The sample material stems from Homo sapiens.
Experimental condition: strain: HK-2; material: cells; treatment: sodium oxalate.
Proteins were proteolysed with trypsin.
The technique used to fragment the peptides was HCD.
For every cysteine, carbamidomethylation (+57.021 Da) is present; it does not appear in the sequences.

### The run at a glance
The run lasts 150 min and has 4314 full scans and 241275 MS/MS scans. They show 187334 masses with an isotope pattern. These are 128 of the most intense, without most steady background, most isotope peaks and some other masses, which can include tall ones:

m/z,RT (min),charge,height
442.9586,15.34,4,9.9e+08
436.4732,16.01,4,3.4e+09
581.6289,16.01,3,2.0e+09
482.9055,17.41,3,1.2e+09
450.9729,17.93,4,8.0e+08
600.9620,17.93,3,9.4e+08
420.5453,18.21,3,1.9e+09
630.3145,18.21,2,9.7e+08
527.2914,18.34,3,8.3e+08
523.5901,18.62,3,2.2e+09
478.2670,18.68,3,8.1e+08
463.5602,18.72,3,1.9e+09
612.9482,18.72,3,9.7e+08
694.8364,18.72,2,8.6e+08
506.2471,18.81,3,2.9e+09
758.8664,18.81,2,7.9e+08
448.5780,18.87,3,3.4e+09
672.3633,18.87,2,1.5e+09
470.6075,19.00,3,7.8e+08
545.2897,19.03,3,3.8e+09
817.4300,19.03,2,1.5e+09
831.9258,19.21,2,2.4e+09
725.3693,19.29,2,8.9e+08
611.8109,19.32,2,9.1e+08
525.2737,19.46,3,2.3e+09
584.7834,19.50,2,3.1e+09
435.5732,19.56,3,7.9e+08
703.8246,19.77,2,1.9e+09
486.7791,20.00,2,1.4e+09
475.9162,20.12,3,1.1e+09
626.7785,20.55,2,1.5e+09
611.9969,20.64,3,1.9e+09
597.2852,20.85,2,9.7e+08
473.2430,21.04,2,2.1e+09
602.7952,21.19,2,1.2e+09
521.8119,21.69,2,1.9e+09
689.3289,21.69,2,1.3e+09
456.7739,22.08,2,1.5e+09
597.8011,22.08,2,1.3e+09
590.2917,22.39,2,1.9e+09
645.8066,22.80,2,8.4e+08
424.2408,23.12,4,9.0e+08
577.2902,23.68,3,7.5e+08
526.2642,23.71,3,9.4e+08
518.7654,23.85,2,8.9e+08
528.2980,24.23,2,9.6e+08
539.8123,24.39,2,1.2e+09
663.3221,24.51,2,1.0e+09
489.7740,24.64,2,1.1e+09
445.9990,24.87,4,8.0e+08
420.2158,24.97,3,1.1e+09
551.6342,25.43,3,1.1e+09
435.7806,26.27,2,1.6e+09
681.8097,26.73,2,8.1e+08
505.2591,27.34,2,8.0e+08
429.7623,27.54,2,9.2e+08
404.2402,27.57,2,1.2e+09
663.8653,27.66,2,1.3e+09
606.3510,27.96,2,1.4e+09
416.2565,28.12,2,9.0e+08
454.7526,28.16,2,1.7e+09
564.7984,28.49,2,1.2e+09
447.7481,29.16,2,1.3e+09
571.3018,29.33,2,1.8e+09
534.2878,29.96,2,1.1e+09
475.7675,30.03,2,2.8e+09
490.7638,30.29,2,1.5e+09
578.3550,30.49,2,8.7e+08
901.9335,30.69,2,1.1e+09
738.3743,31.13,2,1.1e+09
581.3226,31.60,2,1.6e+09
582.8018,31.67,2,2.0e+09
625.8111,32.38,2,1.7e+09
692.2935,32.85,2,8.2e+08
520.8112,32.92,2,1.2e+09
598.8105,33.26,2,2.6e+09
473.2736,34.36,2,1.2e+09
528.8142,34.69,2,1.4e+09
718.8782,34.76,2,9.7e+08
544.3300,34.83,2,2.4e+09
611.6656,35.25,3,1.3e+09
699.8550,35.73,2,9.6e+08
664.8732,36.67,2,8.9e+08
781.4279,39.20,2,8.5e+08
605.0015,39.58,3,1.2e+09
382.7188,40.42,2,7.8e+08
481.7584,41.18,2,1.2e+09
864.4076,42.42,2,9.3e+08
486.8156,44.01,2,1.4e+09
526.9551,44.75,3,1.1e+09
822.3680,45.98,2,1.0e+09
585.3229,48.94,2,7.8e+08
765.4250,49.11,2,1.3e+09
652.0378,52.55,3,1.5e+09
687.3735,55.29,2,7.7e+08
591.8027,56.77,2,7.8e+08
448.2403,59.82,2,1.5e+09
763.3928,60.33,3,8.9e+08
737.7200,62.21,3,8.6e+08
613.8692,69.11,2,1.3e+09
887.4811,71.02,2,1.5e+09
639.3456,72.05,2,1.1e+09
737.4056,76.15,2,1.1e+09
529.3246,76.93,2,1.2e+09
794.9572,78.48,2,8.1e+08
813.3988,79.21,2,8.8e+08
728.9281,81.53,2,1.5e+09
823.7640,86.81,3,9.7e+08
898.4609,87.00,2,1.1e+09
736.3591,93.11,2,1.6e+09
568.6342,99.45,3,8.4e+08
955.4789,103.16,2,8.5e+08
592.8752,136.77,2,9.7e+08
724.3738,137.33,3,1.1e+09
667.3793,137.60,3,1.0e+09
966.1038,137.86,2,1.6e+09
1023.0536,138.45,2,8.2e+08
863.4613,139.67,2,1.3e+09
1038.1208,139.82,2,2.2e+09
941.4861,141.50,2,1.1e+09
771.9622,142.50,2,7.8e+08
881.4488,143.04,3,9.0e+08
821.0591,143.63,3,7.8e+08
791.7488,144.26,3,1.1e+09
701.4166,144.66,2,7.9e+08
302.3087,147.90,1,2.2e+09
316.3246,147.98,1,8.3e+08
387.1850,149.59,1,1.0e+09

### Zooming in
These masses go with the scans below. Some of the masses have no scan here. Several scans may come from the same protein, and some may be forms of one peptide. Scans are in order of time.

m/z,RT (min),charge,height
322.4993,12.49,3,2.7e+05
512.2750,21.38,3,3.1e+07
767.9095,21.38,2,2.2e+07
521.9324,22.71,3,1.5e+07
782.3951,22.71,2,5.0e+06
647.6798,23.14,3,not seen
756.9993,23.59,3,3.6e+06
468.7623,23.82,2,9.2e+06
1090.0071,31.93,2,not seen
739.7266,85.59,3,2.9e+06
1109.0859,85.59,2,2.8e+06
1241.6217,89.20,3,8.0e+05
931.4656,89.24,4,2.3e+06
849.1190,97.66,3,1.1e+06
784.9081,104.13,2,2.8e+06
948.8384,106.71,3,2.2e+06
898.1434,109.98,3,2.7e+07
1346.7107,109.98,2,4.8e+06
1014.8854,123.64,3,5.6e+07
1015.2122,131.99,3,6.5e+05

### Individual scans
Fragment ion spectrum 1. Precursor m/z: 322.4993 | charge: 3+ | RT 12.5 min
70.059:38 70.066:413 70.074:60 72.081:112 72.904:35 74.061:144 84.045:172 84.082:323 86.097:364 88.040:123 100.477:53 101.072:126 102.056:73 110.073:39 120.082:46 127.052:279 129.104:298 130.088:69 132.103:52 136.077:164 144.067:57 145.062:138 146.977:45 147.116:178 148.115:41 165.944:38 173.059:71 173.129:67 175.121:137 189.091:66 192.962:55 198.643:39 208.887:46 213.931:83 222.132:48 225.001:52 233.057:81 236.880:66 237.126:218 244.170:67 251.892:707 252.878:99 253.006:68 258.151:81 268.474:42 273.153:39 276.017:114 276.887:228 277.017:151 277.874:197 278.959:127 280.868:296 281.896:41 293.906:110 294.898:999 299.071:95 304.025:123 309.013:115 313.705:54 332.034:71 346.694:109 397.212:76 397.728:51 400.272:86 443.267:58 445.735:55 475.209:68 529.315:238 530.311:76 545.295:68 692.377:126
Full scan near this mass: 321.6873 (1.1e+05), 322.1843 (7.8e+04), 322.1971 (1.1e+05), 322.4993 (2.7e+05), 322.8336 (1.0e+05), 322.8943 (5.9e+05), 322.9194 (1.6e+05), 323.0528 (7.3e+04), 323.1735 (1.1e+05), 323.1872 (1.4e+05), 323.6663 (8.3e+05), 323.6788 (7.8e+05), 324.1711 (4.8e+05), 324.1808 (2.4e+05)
Ions assigned:
ion	m/z
y1	147.116
y1²⁺	74.061
y2	244.170
y3	400.272
y4	529.315
y5	692.377
y5²⁺	346.694
y6²⁺	397.212
b2	173.059
y1-H2O	129.104
y1-NH3	130.088
y7-H2O²⁺	445.735
a2	145.062
imm(P)	70.066
imm(E-H2O)	84.045
imm(K-NH3)	84.082
imm(D)	88.040
imm(E)	102.056
imm(Y)	136.077
Proposed peptide: GDTYERPK, probability 99%
Protein: Fibronectin (FN1, P02751)

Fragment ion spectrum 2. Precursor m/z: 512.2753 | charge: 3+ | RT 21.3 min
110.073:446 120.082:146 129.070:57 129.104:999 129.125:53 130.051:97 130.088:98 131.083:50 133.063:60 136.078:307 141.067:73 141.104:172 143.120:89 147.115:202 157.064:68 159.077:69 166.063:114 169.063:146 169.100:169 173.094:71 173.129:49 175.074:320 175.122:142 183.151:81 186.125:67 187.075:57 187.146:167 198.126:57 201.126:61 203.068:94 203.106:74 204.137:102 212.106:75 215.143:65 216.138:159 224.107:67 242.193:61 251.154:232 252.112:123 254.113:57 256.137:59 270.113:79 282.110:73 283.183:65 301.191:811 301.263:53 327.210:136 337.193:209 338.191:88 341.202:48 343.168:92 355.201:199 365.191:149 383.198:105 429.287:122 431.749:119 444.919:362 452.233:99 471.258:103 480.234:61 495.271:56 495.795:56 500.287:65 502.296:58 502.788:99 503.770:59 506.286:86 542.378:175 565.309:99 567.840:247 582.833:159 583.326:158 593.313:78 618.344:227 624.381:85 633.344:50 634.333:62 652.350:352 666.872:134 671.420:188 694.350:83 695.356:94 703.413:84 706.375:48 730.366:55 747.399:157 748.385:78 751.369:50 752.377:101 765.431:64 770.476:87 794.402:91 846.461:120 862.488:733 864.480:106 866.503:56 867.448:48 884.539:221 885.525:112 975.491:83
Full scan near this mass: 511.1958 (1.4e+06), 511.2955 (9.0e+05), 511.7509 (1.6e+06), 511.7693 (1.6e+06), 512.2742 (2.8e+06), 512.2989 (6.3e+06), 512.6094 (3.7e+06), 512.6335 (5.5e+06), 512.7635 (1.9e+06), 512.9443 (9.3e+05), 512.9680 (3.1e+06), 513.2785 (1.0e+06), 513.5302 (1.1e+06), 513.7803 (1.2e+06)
Ions assigned:
ion	m/z
y1	175.122
y2	338.191
y3	452.233
y4	565.309
y5	652.350
y6	765.431
y7	862.488
y7²⁺	431.749
y8²⁺	495.795
y10²⁺	582.833
y11²⁺	618.344
y12²⁺	666.872
y12³⁺	444.919
b2	203.068
y5-H2O	634.333
b3-H2O	282.110
b8-H2O	752.377
a2	175.074
int(PASSK)	471.258
imm(Y)	136.078
Proposed peptide: DSPASSKPISINYR, probability 99%
Protein: Fibronectin (FN1, P02751)

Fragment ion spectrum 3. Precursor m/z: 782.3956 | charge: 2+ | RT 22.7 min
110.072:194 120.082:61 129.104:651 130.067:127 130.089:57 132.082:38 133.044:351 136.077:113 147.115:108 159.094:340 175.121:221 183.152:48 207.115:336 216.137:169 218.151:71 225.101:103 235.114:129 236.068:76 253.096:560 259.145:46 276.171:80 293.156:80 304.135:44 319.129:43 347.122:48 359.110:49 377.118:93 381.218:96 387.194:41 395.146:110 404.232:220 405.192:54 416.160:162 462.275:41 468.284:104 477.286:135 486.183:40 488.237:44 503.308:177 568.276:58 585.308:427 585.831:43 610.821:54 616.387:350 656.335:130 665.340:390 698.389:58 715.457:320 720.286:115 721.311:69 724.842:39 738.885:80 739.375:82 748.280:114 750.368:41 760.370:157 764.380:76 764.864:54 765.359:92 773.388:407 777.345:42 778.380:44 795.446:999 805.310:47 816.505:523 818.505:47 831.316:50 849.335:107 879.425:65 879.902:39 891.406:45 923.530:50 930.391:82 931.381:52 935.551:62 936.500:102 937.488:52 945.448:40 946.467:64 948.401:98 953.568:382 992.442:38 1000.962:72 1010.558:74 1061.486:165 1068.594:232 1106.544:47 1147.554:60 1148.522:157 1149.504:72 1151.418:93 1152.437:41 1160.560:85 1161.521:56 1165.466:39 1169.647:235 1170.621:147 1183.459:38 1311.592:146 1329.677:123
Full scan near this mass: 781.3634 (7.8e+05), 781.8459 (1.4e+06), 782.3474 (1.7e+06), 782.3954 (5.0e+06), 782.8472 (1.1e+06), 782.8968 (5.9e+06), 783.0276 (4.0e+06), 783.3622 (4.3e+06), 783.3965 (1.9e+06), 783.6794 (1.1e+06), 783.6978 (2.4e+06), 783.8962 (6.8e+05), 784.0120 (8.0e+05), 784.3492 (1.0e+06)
Ions assigned:
ion	m/z
y1	175.121
y2	276.171
y3	404.232
y5	616.387
y6	715.457
y7	816.505
y8	953.568
y8²⁺	477.286
y9	1068.594
y10	1169.647
y11	1329.677
y11²⁺	665.340
y12²⁺	738.885
b2	235.114
b3	395.146
b6	748.280
b7	849.335
b8	948.401
b9	1061.486
b10	1160.560
y2-NH3	259.145
y8-H2O	935.551
y8-H2O²⁺	468.284
y11-H2O²⁺	656.335
b7-H2O	831.316
b7-H2O²⁺	416.160
b8-H2O	930.391
a2	207.115
a6	720.286
precursor-H2O²⁺	773.388
int(DH-CO)	225.101
int(DH)	253.096
int(CTD)	377.118
imm(H)	110.072
imm(F)	120.082
imm(C(cam))	133.044
Proposed peptide: SFCTDHTVLVQTR, probability 99%
Protein: Fibronectin (FN1, P02751)

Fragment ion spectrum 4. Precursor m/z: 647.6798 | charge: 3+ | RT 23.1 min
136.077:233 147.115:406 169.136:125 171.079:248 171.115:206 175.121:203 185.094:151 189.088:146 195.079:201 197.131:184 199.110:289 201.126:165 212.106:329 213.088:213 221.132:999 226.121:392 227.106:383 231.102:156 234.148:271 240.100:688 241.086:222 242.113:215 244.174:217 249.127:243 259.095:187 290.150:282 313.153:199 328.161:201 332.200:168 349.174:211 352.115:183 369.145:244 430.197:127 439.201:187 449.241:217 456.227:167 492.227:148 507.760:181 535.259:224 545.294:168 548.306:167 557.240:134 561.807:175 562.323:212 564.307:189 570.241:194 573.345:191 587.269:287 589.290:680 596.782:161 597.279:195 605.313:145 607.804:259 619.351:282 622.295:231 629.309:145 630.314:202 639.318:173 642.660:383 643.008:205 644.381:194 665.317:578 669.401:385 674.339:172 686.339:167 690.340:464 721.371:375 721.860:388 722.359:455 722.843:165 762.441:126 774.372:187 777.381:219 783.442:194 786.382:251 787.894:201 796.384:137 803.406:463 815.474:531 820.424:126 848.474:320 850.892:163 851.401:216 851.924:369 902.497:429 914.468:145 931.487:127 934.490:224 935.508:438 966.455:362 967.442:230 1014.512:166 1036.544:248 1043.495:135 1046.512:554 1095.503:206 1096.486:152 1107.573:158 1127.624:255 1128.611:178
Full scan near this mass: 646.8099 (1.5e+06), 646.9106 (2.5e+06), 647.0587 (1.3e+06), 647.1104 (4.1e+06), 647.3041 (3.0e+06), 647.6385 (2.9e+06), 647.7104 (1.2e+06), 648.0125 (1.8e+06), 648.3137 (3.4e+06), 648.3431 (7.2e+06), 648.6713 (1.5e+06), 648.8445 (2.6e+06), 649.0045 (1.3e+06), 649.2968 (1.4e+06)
Ions assigned:
ion	m/z
y1	147.115
y2	234.148
y4	449.241
y5	548.306
y6	619.351
y8	815.474
y9	902.497
y11	1127.624
y11²⁺	564.307
b3	328.161
b4	456.227
b5	587.269
b6	686.339
b4-NH3	439.201
b5-NH3	570.241
b7-H2O	796.384
Proposed peptide: QAQQMVQPQSPVAVSQSK, probability 99%
Protein: Fibronectin (FN1, P02751)

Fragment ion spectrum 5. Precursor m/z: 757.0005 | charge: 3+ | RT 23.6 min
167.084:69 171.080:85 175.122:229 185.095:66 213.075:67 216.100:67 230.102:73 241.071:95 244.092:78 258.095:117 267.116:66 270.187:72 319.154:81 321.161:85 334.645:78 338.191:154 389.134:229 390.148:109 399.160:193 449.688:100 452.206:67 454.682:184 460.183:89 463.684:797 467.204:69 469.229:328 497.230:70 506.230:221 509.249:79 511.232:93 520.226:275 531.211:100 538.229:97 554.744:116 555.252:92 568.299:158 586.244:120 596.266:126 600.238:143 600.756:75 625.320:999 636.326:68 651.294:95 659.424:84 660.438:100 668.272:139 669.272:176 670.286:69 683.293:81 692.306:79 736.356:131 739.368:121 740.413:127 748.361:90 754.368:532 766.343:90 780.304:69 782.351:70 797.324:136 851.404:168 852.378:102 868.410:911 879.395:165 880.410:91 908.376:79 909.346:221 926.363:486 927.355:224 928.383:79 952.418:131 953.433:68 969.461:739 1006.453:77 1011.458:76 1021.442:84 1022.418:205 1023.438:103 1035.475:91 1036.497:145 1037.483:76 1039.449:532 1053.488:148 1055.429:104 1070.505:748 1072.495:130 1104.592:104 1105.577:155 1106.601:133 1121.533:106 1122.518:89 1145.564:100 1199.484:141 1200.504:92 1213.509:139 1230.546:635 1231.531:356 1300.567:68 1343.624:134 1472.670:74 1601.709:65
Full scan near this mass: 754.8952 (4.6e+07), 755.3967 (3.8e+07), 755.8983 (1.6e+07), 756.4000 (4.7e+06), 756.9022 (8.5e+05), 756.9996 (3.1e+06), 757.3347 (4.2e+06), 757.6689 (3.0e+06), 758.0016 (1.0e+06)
Ions assigned:
ion	m/z
y1	175.122
y2	338.191
y3	469.229
y4	568.299
y5	625.320
y6	754.368
y7	868.410
y8	969.461
y9	1070.505
y10	1230.546
y11	1343.624
y12	1472.670
y13	1601.709
y17²⁺	1006.453
b2	258.095
b3	389.134
b5	531.211
b6	668.272
b6²⁺	334.645
b7	797.324
b7²⁺	399.160
b8	926.363
b8²⁺	463.684
b9	1039.449
b9²⁺	520.226
b10	1199.484
b10²⁺	600.238
y2-NH3	321.161
y3-NH3	452.206
y6-H2O	736.356
y8-NH3	952.418
y9-NH3	1053.488
y10-NH3	1213.509
b8-H2O²⁺	454.682
b9-H2O	1021.442
a2	230.102
a9	1011.458
int(TN)	216.100
Proposed peptide: CPMAAHEEICTTNEGVMYR, probability 99%
Protein: Fibronectin (FN1, P02751)

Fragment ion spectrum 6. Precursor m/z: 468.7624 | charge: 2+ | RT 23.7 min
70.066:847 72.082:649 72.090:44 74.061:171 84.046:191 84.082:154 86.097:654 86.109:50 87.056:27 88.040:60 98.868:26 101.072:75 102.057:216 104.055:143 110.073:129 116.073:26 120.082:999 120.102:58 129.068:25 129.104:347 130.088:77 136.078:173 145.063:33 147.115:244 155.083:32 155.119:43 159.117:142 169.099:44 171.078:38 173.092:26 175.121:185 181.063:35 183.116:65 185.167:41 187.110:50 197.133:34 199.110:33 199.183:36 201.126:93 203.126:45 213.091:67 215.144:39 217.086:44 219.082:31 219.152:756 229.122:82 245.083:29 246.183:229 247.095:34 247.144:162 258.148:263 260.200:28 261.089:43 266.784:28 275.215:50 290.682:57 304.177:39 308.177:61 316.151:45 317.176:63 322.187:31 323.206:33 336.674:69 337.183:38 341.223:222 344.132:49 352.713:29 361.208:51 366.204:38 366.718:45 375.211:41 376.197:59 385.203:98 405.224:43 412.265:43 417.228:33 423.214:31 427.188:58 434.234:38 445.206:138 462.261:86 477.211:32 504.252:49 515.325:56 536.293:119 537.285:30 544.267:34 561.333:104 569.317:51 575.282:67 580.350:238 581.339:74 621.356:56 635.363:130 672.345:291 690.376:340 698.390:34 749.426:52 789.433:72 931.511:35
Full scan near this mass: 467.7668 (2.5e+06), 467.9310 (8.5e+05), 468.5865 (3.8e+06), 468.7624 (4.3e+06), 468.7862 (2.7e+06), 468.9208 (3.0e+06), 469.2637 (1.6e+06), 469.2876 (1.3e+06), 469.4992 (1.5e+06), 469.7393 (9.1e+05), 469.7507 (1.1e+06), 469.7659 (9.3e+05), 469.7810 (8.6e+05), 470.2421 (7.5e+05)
Ions assigned:
ion	m/z
y1	147.115
y2	246.183
y3	361.208
y4	462.261
y5	561.333
y6	690.376
y7	789.433
b2	247.144
b3	376.197
y1-H2O	129.104
y1-NH3	130.088
y6-H2O	672.345
y6-NH3²⁺	337.183
a2	219.152
imm(V)	72.082
imm(T)	74.061
imm(E-H2O)	84.046
imm(K-NH3)	84.082
imm(D)	88.040
imm(E)	102.057
imm(F)	120.082
Proposed peptide: FVEVTDVK, probability 99%
Protein: Fibronectin (FN1, P02751)

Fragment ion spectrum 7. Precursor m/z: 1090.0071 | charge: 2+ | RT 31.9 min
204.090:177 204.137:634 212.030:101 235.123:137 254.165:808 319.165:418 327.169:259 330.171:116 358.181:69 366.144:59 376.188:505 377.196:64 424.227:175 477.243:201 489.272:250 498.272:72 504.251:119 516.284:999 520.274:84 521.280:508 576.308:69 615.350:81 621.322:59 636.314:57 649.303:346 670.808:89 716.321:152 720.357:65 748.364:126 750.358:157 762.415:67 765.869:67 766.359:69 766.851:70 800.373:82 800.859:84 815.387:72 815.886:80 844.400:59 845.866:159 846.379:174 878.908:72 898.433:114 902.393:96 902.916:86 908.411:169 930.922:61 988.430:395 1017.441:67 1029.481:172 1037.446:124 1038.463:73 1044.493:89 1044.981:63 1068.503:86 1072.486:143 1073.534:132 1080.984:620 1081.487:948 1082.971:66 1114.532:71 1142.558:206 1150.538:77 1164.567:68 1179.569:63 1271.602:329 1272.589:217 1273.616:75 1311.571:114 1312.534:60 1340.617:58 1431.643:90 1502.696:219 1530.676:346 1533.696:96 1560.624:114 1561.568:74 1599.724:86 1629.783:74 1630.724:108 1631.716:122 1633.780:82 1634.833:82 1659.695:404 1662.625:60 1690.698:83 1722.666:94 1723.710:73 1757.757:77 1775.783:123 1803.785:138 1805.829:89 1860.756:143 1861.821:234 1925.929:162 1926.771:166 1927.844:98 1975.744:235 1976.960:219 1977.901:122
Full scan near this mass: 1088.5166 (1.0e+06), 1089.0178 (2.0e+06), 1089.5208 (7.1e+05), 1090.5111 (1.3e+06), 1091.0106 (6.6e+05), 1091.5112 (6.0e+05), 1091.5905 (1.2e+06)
Ions assigned:
ion	m/z
y2	204.137
y3	319.165
y4	376.188
y5	489.272
y6	649.303
y7	748.364
y8	908.411
y9	1037.446
y10	1150.538
y15	1659.695
b2	254.165
b4	520.274
b5	621.322
b8	898.433
b9	1029.481
b10	1142.558
b11	1271.602
b11²⁺	636.314
b12	1431.643
b12²⁺	716.321
b13	1530.676
b14	1690.698
b14²⁺	845.866
b15	1803.785
b15²⁺	902.393
b16²⁺	930.922
b17²⁺	988.430
a13	1502.696
precursor-H2O²⁺	1080.984
precursor-NH3²⁺	1081.487
int(PH)	235.123
Proposed peptide: RPHETGGYMLECVCLGN(+0.98)GK, probability 99%
Protein: Fibronectin (FN1, P02751)

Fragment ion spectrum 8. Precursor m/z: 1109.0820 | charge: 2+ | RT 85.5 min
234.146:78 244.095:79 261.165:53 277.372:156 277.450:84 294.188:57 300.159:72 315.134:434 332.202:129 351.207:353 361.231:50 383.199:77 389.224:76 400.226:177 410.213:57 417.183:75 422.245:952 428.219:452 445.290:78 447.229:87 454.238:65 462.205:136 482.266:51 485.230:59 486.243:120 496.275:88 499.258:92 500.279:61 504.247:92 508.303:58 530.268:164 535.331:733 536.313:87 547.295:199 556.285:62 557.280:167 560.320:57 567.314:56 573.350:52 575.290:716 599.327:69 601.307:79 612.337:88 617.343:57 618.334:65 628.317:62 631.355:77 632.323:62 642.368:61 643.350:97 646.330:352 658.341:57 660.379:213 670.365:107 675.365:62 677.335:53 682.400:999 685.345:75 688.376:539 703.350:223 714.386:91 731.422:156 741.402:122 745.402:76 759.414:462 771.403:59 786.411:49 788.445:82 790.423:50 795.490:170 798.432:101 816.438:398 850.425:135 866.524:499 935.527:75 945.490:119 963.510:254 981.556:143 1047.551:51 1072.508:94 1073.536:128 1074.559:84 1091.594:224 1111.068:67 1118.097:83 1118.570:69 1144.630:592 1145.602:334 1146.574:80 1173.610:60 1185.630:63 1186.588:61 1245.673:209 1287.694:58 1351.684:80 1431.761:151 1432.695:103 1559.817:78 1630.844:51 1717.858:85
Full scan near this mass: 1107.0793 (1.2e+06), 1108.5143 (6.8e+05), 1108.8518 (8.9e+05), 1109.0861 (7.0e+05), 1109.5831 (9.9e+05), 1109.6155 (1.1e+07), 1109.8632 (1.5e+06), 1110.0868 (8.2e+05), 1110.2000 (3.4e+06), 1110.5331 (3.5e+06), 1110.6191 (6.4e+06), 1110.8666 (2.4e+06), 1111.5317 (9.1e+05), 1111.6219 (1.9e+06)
Ions assigned:
ion	m/z
y9	1047.551
y10	1144.630
y11	1245.673
y12	1431.761
y13	1559.817
y14	1630.844
y15	1717.858
b3	300.159
b5	500.279
b7	658.341
b8	786.411
b10	1073.536
y13-H2O²⁺	771.403
y15-H2O²⁺	850.425
b5-H2O	482.266
Proposed peptide: TPTSLSAQWTPPNVQLTGYR, probability 80%
Protein: Fibronectin (FN1, P02751), if the peptide is right

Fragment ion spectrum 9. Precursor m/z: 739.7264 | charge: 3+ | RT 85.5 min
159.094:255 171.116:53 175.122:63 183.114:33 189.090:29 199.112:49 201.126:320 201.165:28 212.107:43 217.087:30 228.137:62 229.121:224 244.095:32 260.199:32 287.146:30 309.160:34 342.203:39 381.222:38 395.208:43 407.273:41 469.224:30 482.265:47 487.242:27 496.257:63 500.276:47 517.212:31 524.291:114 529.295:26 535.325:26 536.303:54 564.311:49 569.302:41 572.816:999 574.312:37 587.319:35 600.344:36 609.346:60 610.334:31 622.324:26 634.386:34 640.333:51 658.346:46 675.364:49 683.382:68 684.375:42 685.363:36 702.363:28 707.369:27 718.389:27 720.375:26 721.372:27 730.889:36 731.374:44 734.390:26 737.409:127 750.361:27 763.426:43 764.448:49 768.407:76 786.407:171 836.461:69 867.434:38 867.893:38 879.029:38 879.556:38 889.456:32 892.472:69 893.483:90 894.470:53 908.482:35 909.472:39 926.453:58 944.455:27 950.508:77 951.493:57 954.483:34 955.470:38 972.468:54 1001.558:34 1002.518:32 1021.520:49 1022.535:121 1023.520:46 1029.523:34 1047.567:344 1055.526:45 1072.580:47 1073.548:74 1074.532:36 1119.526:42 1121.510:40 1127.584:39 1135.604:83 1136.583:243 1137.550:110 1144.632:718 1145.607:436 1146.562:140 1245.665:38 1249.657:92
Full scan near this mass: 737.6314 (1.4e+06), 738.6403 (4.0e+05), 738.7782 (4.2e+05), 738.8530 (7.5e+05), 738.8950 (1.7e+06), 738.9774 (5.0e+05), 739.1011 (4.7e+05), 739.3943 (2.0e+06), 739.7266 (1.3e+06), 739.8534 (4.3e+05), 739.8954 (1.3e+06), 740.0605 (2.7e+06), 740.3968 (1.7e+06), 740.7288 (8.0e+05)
Ions assigned:
ion	m/z
y1	175.122
y3	395.208
y4	496.257
y5	609.346
y6	737.409
y7	836.461
y8	950.508
y9	1047.567
y9²⁺	524.291
y10	1144.632
y10²⁺	572.816
y11	1245.665
b2	199.112
b5	500.276
b6	587.319
b7	658.346
b8	786.407
b9	972.468
b10	1073.548
y6-NH3	720.375
y10-NH3	1127.584
y10-NH3²⁺	564.311
y12-H2O²⁺	707.369
b5-H2O	482.265
b6-H2O	569.302
b7-H2O	640.333
b8-H2O	768.407
b9-H2O	954.483
b9-NH3	955.470
b10-H2O	1055.526
b12-H2O	1249.657
a2	171.116
int(SL-H2O)	183.114
int(TS)	189.090
int(SL)	201.126
int(PN)	212.107
int(VQ)	228.137
int(PPN)	309.160
imm(W)	159.094
Proposed peptide: TPTSLSAQWTPPNVQLTGYR, probability 99%
Protein: Fibronectin (FN1, P02751)

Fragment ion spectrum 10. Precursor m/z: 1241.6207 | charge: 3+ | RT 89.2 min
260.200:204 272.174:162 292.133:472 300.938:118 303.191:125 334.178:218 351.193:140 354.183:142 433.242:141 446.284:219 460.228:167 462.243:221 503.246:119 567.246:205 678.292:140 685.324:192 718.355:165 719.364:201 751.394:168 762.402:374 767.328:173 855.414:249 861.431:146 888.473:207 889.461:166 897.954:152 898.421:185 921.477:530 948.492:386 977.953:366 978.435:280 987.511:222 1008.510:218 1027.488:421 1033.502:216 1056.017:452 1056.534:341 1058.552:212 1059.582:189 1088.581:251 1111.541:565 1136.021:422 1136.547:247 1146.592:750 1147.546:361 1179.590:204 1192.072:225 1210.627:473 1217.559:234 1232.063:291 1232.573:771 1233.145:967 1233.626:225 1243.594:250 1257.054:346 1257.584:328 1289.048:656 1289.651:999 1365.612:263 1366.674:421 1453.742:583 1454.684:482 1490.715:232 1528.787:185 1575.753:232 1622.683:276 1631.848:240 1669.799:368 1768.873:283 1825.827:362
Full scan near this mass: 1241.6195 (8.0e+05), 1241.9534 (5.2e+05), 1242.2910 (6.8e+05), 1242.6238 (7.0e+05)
Ions assigned:
ion	m/z
y2	260.200
y3	446.284
y6	762.402
y8	948.492
y9	1111.541
y10	1210.627
y13	1453.742
y15	1669.799
y16	1768.873
y18²⁺	1033.502
y21²⁺	1192.072
b3	334.178
b4	462.243
b10	1146.592
b13²⁺	719.364
b16²⁺	897.954
b17²⁺	977.953
b18²⁺	1027.488
y22-NH3²⁺	1232.063
int(PQPH)	460.228
y22-NH3²⁺+i	1232.573
Proposed peptide: AVYQPQPHPQPPPYGHCVTDSGVVYSVGMQWLK, probability 99%
Protein: Fibronectin (FN1, P02751)

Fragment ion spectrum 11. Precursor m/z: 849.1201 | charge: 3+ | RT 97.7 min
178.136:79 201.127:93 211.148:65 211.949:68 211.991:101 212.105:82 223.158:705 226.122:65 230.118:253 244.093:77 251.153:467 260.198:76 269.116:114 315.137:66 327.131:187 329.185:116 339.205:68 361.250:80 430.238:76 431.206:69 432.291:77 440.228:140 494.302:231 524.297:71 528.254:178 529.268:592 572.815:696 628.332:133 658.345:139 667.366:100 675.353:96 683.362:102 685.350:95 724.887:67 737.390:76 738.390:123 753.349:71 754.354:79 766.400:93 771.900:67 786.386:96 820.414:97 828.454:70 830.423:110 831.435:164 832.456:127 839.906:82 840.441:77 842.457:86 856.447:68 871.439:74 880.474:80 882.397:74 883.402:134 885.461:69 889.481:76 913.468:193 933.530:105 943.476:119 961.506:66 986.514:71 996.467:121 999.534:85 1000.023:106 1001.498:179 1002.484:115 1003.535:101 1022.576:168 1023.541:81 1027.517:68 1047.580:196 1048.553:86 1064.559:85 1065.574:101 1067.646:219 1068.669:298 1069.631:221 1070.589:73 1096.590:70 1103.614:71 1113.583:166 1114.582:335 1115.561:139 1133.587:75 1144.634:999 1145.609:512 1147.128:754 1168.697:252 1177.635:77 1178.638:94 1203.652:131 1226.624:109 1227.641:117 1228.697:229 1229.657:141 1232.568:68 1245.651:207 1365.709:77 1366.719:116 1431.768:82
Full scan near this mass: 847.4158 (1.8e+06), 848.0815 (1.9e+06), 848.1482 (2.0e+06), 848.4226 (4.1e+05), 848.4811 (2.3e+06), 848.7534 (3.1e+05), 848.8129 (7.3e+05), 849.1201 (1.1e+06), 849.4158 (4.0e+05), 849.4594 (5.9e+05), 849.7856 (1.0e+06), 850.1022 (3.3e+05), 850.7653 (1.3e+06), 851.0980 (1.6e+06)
Relative to scan 9, this peptide measures about 328.18 Da heavier. Shared peaks include that scan's y9, y10, y10²⁺ and y11. Moved by the same mass: that scan's b5 to 828.454 (b8 here), b7 to 986.514 (b10 here), b8 to 1114.582 (b11 here).
Ions assigned:
ion	m/z
y6	737.390
y9	1047.580
y10	1144.634
y10²⁺	572.815
y11	1245.651
y12	1431.768
b2	230.118
b3	329.185
b4	430.238
b6	628.332
b8	828.454
b10	986.514
b11	1114.582
y11-H2O	1227.641
y13-NH3²⁺	771.900
y18-NH3²⁺	1001.498
b2-H2O	212.105
b11-H2O	1096.590
Proposed peptide: TQVTPTSLSAQWTPPNVQLTGYR, probability 90%
Protein: Fibronectin (FN1, P02751)

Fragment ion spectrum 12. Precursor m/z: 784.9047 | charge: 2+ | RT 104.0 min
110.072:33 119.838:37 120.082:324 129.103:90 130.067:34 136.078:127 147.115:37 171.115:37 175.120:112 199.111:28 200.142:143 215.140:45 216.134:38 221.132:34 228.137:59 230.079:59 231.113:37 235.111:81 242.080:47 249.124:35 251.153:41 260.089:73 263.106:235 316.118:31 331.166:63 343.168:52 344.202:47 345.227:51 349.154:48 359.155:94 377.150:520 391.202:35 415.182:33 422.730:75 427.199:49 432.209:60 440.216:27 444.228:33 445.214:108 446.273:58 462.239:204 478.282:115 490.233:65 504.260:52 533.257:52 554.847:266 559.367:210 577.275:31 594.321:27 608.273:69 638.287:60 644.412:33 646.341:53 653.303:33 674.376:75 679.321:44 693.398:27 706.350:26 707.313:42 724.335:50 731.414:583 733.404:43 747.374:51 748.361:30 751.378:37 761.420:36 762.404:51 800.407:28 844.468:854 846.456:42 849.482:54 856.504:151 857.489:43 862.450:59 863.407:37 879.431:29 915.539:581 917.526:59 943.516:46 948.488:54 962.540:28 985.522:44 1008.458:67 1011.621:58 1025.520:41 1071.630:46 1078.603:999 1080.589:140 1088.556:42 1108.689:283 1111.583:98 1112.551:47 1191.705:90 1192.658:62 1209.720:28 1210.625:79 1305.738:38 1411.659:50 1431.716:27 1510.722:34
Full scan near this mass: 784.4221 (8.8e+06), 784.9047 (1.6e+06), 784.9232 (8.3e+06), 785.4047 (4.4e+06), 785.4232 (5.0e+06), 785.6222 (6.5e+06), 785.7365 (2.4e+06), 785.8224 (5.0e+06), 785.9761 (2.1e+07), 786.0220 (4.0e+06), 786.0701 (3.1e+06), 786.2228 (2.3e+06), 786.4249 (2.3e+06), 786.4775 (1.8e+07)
Ions assigned:
ion	m/z
y1	147.115
y3	446.273
y6	762.404
y8	948.488
y10	1210.625
b3	260.089
b4	359.155
y1-H2O	129.103
y7-NH3²⁺	422.730
y11-H2O²⁺	646.341
b3-H2O	242.080
b5-H2O	440.216
imm(Y)	136.078
Proposed peptide: DSGVVYSVGMQWLK, probability 25%
Protein: Fibronectin (FN1, P02751), if the peptide is right

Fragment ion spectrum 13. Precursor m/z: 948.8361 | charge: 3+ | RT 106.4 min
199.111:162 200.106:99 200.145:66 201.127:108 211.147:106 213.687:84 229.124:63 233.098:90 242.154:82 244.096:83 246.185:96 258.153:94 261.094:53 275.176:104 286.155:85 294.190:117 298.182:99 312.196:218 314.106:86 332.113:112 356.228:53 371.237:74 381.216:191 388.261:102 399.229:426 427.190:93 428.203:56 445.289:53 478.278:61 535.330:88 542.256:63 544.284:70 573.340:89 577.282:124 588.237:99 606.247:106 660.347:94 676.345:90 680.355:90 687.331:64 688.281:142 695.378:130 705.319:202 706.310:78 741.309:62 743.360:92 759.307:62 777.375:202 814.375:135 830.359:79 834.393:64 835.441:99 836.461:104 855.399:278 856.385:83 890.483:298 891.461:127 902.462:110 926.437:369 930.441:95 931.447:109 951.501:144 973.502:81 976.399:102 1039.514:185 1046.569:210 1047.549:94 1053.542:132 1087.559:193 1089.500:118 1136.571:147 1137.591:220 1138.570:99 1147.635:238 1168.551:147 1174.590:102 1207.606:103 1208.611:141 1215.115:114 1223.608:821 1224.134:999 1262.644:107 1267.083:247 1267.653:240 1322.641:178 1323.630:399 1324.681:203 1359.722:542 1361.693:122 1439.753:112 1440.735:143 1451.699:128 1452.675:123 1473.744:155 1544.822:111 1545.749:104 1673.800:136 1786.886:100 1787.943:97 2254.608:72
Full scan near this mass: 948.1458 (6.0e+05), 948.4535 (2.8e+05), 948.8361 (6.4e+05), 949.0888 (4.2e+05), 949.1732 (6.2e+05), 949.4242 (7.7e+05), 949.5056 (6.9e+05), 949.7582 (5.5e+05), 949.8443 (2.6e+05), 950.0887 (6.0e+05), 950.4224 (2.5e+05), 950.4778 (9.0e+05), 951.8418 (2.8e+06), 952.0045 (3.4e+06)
Ions assigned:
ion	m/z
y4	577.282
y5	676.345
y6	777.375
y7	890.483
y9	1046.569
y10	1147.635
y11	1262.644
y12	1359.722
y12²⁺	680.355
y13	1473.744
y15	1673.800
y16	1786.886
y22²⁺	1223.608
b2	199.111
b3	312.196
b4	399.229
y2-H2O	286.155
y22-NH3²⁺	1215.115
b4-H2O	381.216
b5-H2O	478.278
b17-NH3²⁺	891.461
int(PPTNLH)	660.347
Proposed peptide: TPLSPPTNLHLEANPDTGVLTVSWER, probability 99%
Protein: Fibronectin (FN1, P02751)

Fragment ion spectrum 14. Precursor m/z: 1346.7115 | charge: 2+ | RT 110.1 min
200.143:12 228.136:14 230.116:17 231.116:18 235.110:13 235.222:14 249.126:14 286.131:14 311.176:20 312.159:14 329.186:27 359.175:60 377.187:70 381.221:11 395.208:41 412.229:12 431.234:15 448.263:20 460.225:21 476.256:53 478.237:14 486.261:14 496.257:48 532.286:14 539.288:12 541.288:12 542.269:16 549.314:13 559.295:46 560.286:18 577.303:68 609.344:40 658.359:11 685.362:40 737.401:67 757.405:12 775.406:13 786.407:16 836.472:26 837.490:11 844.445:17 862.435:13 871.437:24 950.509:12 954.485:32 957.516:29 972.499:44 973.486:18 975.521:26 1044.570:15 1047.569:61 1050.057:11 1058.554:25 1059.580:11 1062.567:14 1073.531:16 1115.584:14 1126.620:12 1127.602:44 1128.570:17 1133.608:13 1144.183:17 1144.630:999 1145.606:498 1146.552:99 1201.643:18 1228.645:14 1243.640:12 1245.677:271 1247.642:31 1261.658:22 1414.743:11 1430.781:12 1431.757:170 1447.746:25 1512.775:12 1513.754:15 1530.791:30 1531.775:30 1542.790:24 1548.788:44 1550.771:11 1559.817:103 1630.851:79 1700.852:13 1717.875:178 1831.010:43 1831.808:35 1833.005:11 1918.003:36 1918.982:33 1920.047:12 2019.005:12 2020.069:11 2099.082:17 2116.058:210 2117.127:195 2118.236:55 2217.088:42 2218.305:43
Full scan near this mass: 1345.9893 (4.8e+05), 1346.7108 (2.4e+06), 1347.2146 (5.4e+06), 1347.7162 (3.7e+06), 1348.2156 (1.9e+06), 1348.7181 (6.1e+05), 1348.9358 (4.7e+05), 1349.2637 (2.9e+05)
Against scan 11, the neutral mass is about 147.07 Da heavier. Shared peaks include scan 11's y6, y9, y10, y11 and y12. Shifted by that mass: that scan's b2 to 377.187 (b3 here), b3 to 476.256 (b4 here), b4 to 577.303 (b5 here), b6 to 775.406 (b7 here), b8 to 975.521 (b9 here).
Ions assigned:
ion	m/z
y3	395.208
y4	496.257
y5	609.344
y6	737.401
y7	836.472
y8	950.509
y9	1047.569
y10	1144.630
y11	1245.677
y12	1431.757
y13	1559.817
y14	1630.851
y15	1717.875
y17	1918.003
y19²⁺	1058.554
b2	249.126
b3	377.187
b4	476.256
b5	577.303
b7	775.406
b8	862.435
b9	975.521
b10	1062.567
b11	1133.608
b12	1261.658
b13	1447.746
b14	1548.788
y10-H2O	1126.620
y10-NH3	1127.602
y11-NH3	1228.645
y12-NH3	1414.743
y13-NH3	1542.790
y15-NH3	1700.852
y19-NH3	2099.082
y19-NH3²⁺	1050.057
b2-H2O	231.116
b3-H2O	359.175
b5-H2O	559.295
b5-NH3	560.286
b7-H2O	757.405
b9-H2O	957.516
b11-H2O	1115.584
b12-H2O	1243.640
b14-H2O	1530.791
b14-NH3	1531.775
a4	448.263
int(QV-CO)	200.143
int(QV)	228.136
int(TQ)	230.116
int(PNV)	311.176
int(TQV)	329.186
int(PTSLS)	486.261
Proposed peptide: FTQVTPTSLSAQWTPPNVQLTGYR, probability 99%
Protein: Fibronectin (FN1, P02751)

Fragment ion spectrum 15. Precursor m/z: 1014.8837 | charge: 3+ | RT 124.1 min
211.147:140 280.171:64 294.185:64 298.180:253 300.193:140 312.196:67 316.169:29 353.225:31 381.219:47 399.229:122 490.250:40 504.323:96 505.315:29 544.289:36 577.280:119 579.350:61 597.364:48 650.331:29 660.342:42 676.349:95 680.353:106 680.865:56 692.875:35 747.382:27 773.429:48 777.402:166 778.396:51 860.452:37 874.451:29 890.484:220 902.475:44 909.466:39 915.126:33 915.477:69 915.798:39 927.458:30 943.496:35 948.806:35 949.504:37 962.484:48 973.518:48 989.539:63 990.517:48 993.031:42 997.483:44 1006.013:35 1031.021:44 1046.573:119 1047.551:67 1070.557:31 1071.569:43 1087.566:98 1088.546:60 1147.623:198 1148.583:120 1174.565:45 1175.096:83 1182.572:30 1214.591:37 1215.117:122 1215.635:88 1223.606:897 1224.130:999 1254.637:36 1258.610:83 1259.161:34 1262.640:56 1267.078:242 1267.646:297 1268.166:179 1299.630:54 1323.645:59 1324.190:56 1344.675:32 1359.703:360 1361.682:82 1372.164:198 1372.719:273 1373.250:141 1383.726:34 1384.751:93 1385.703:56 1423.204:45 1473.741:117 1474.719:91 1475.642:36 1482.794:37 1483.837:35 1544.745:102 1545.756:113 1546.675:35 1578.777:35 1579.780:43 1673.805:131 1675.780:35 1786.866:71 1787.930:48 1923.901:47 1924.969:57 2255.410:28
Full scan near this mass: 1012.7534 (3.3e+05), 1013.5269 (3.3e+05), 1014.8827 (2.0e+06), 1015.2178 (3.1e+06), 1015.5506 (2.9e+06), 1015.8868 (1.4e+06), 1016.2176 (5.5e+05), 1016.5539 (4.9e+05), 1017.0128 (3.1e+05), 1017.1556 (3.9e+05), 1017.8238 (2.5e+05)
Relative to scan 13, the neutral mass is about 198.14 Da heavier. Recurring here: that scan's y10, y11, y12, y12²⁺, y13, y15, y16 and y22²⁺. Moved by the same mass: scan 13's b4 to 597.364 (b6 here).
Ions assigned:
ion	m/z
y3	490.250
y4	577.280
y5	676.349
y6	777.402
y7	890.484
y8	989.539
y9	1046.573
y10	1147.623
y11	1262.640
y12	1359.703
y12²⁺	680.353
y13	1473.741
y14	1544.745
y15	1673.805
y16	1786.866
y17²⁺	962.484
y21²⁺	1175.096
y22²⁺	1223.606
b3	300.193
b6	597.364
y22-NH3²⁺	1215.117
y23-NH3²⁺	1258.610
b6-H2O	579.350
b19-NH3²⁺	990.517
b25-H2O²⁺	1268.166
b26-NH3²⁺	1361.682
int(TPL-H2O)	294.185
int(VTP)	298.180
int(TPL)	312.196
int(TPLS)	399.229
y14+i	1545.756
Proposed peptide: VVTPLSPPTNLHLEANPDTGVLTVSWER, probability 99%
Protein: Fibronectin (FN1, P02751)

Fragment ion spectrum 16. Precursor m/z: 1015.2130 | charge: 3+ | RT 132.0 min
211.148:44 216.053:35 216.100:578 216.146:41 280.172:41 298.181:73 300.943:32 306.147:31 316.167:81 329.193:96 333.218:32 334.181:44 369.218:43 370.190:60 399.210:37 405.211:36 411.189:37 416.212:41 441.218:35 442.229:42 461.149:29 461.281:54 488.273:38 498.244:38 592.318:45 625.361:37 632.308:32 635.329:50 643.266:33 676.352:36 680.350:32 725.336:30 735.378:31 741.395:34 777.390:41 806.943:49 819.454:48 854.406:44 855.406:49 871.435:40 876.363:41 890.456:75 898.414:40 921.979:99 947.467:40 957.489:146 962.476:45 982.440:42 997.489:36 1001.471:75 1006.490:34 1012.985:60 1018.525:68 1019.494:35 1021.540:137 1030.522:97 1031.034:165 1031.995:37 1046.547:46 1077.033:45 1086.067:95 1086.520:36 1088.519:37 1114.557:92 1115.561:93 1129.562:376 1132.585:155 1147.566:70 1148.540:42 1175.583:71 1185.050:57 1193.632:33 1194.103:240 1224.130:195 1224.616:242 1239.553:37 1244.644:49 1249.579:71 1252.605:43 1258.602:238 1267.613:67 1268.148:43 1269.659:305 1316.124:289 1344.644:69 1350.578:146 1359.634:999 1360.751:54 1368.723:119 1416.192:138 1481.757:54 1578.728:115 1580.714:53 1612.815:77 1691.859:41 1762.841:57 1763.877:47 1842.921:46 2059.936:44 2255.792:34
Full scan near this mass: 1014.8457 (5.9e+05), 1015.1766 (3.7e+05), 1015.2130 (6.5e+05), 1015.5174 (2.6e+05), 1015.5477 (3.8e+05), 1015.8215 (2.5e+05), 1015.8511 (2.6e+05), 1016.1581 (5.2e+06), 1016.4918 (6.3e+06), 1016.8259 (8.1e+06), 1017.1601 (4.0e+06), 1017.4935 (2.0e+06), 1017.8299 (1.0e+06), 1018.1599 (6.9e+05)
Relative to scan 15, the neutral mass is about 0.99 Da heavier. The peaks in common include scan 15's y5, y6, y12²⁺ and y17²⁺. Moved by the same mass, divided by the ion's charge: that scan's y21²⁺ to 1175.583.
Ions assigned:
ion	m/z
y5	676.352
y6	777.390
y7	890.456
y9	1046.547
y12²⁺	680.350
y17²⁺	962.476
y21²⁺	1175.583
y22²⁺	1224.130
y23²⁺	1267.613
y11-H2O	1244.644
y23-H2O²⁺	1258.602
b14-H2O²⁺	741.395
b20-NH3²⁺	1019.494
Proposed peptide: VVTPLSPPTN(+0.98)LHLEANPDTGVLTVSWER, probability 50%
Protein: Fibronectin (FN1, P02751), if the peptide is right

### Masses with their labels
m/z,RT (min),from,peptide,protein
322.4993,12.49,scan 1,GDTYERPK,FN1
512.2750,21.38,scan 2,DSPASSKPISINYR,FN1
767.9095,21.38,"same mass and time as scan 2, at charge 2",DSPASSKPISINYR,FN1
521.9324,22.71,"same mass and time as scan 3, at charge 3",SFCTDHTVLVQTR,FN1
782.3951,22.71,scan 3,SFCTDHTVLVQTR,FN1
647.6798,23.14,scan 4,QAQQMVQPQSPVAVSQSK,FN1
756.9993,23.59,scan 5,CPMAAHEEICTTNEGVMYR,FN1
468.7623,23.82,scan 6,FVEVTDVK,FN1
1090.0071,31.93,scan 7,RPHETGGYMLECVCLGN(+0.98)GK,FN1
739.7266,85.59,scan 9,TPTSLSAQWTPPNVQLTGYR,FN1
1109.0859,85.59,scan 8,TPTSLSAQWTPPNVQLTGYR (uncertain),"FN1, if the peptide is right"
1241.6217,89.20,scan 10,AVYQPQPHPQPPPYGHCVTDSGVVYSVGMQWLK,FN1
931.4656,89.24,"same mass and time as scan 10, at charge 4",AVYQPQPHPQPPPYGHCVTDSGVVYSVGMQWLK,FN1
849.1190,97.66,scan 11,TQVTPTSLSAQWTPPNVQLTGYR,FN1
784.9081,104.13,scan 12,DSGVVYSVGMQWLK (only a guess),"FN1, if the peptide is right"
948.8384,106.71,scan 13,TPLSPPTNLHLEANPDTGVLTVSWER,FN1
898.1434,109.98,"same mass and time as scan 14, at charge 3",FTQVTPTSLSAQWTPPNVQLTGYR,FN1
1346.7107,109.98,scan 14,FTQVTPTSLSAQWTPPNVQLTGYR,FN1
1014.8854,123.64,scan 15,VVTPLSPPTNLHLEANPDTGVLTVSWER,FN1
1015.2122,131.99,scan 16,VVTPLSPPTN(+0.98)LHLEANPDTGVLTVSWER (uncertain),"FN1, if the peptide is right"

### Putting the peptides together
- Scans 1, 2, 3, 4, 5, 6, 7, 9, 10, 11, 13, 14 and 15: 13 peptides of Fibronectin (FN1, P02751). These scans cover residues 32-49, 109-116, 156-174, 292-324, 399-411, 461-479, 915-922, 1170-1197, 1617-1630 and 1821-1844 of its 2477 residues. Scans 8, 12 and 16 may belong here too.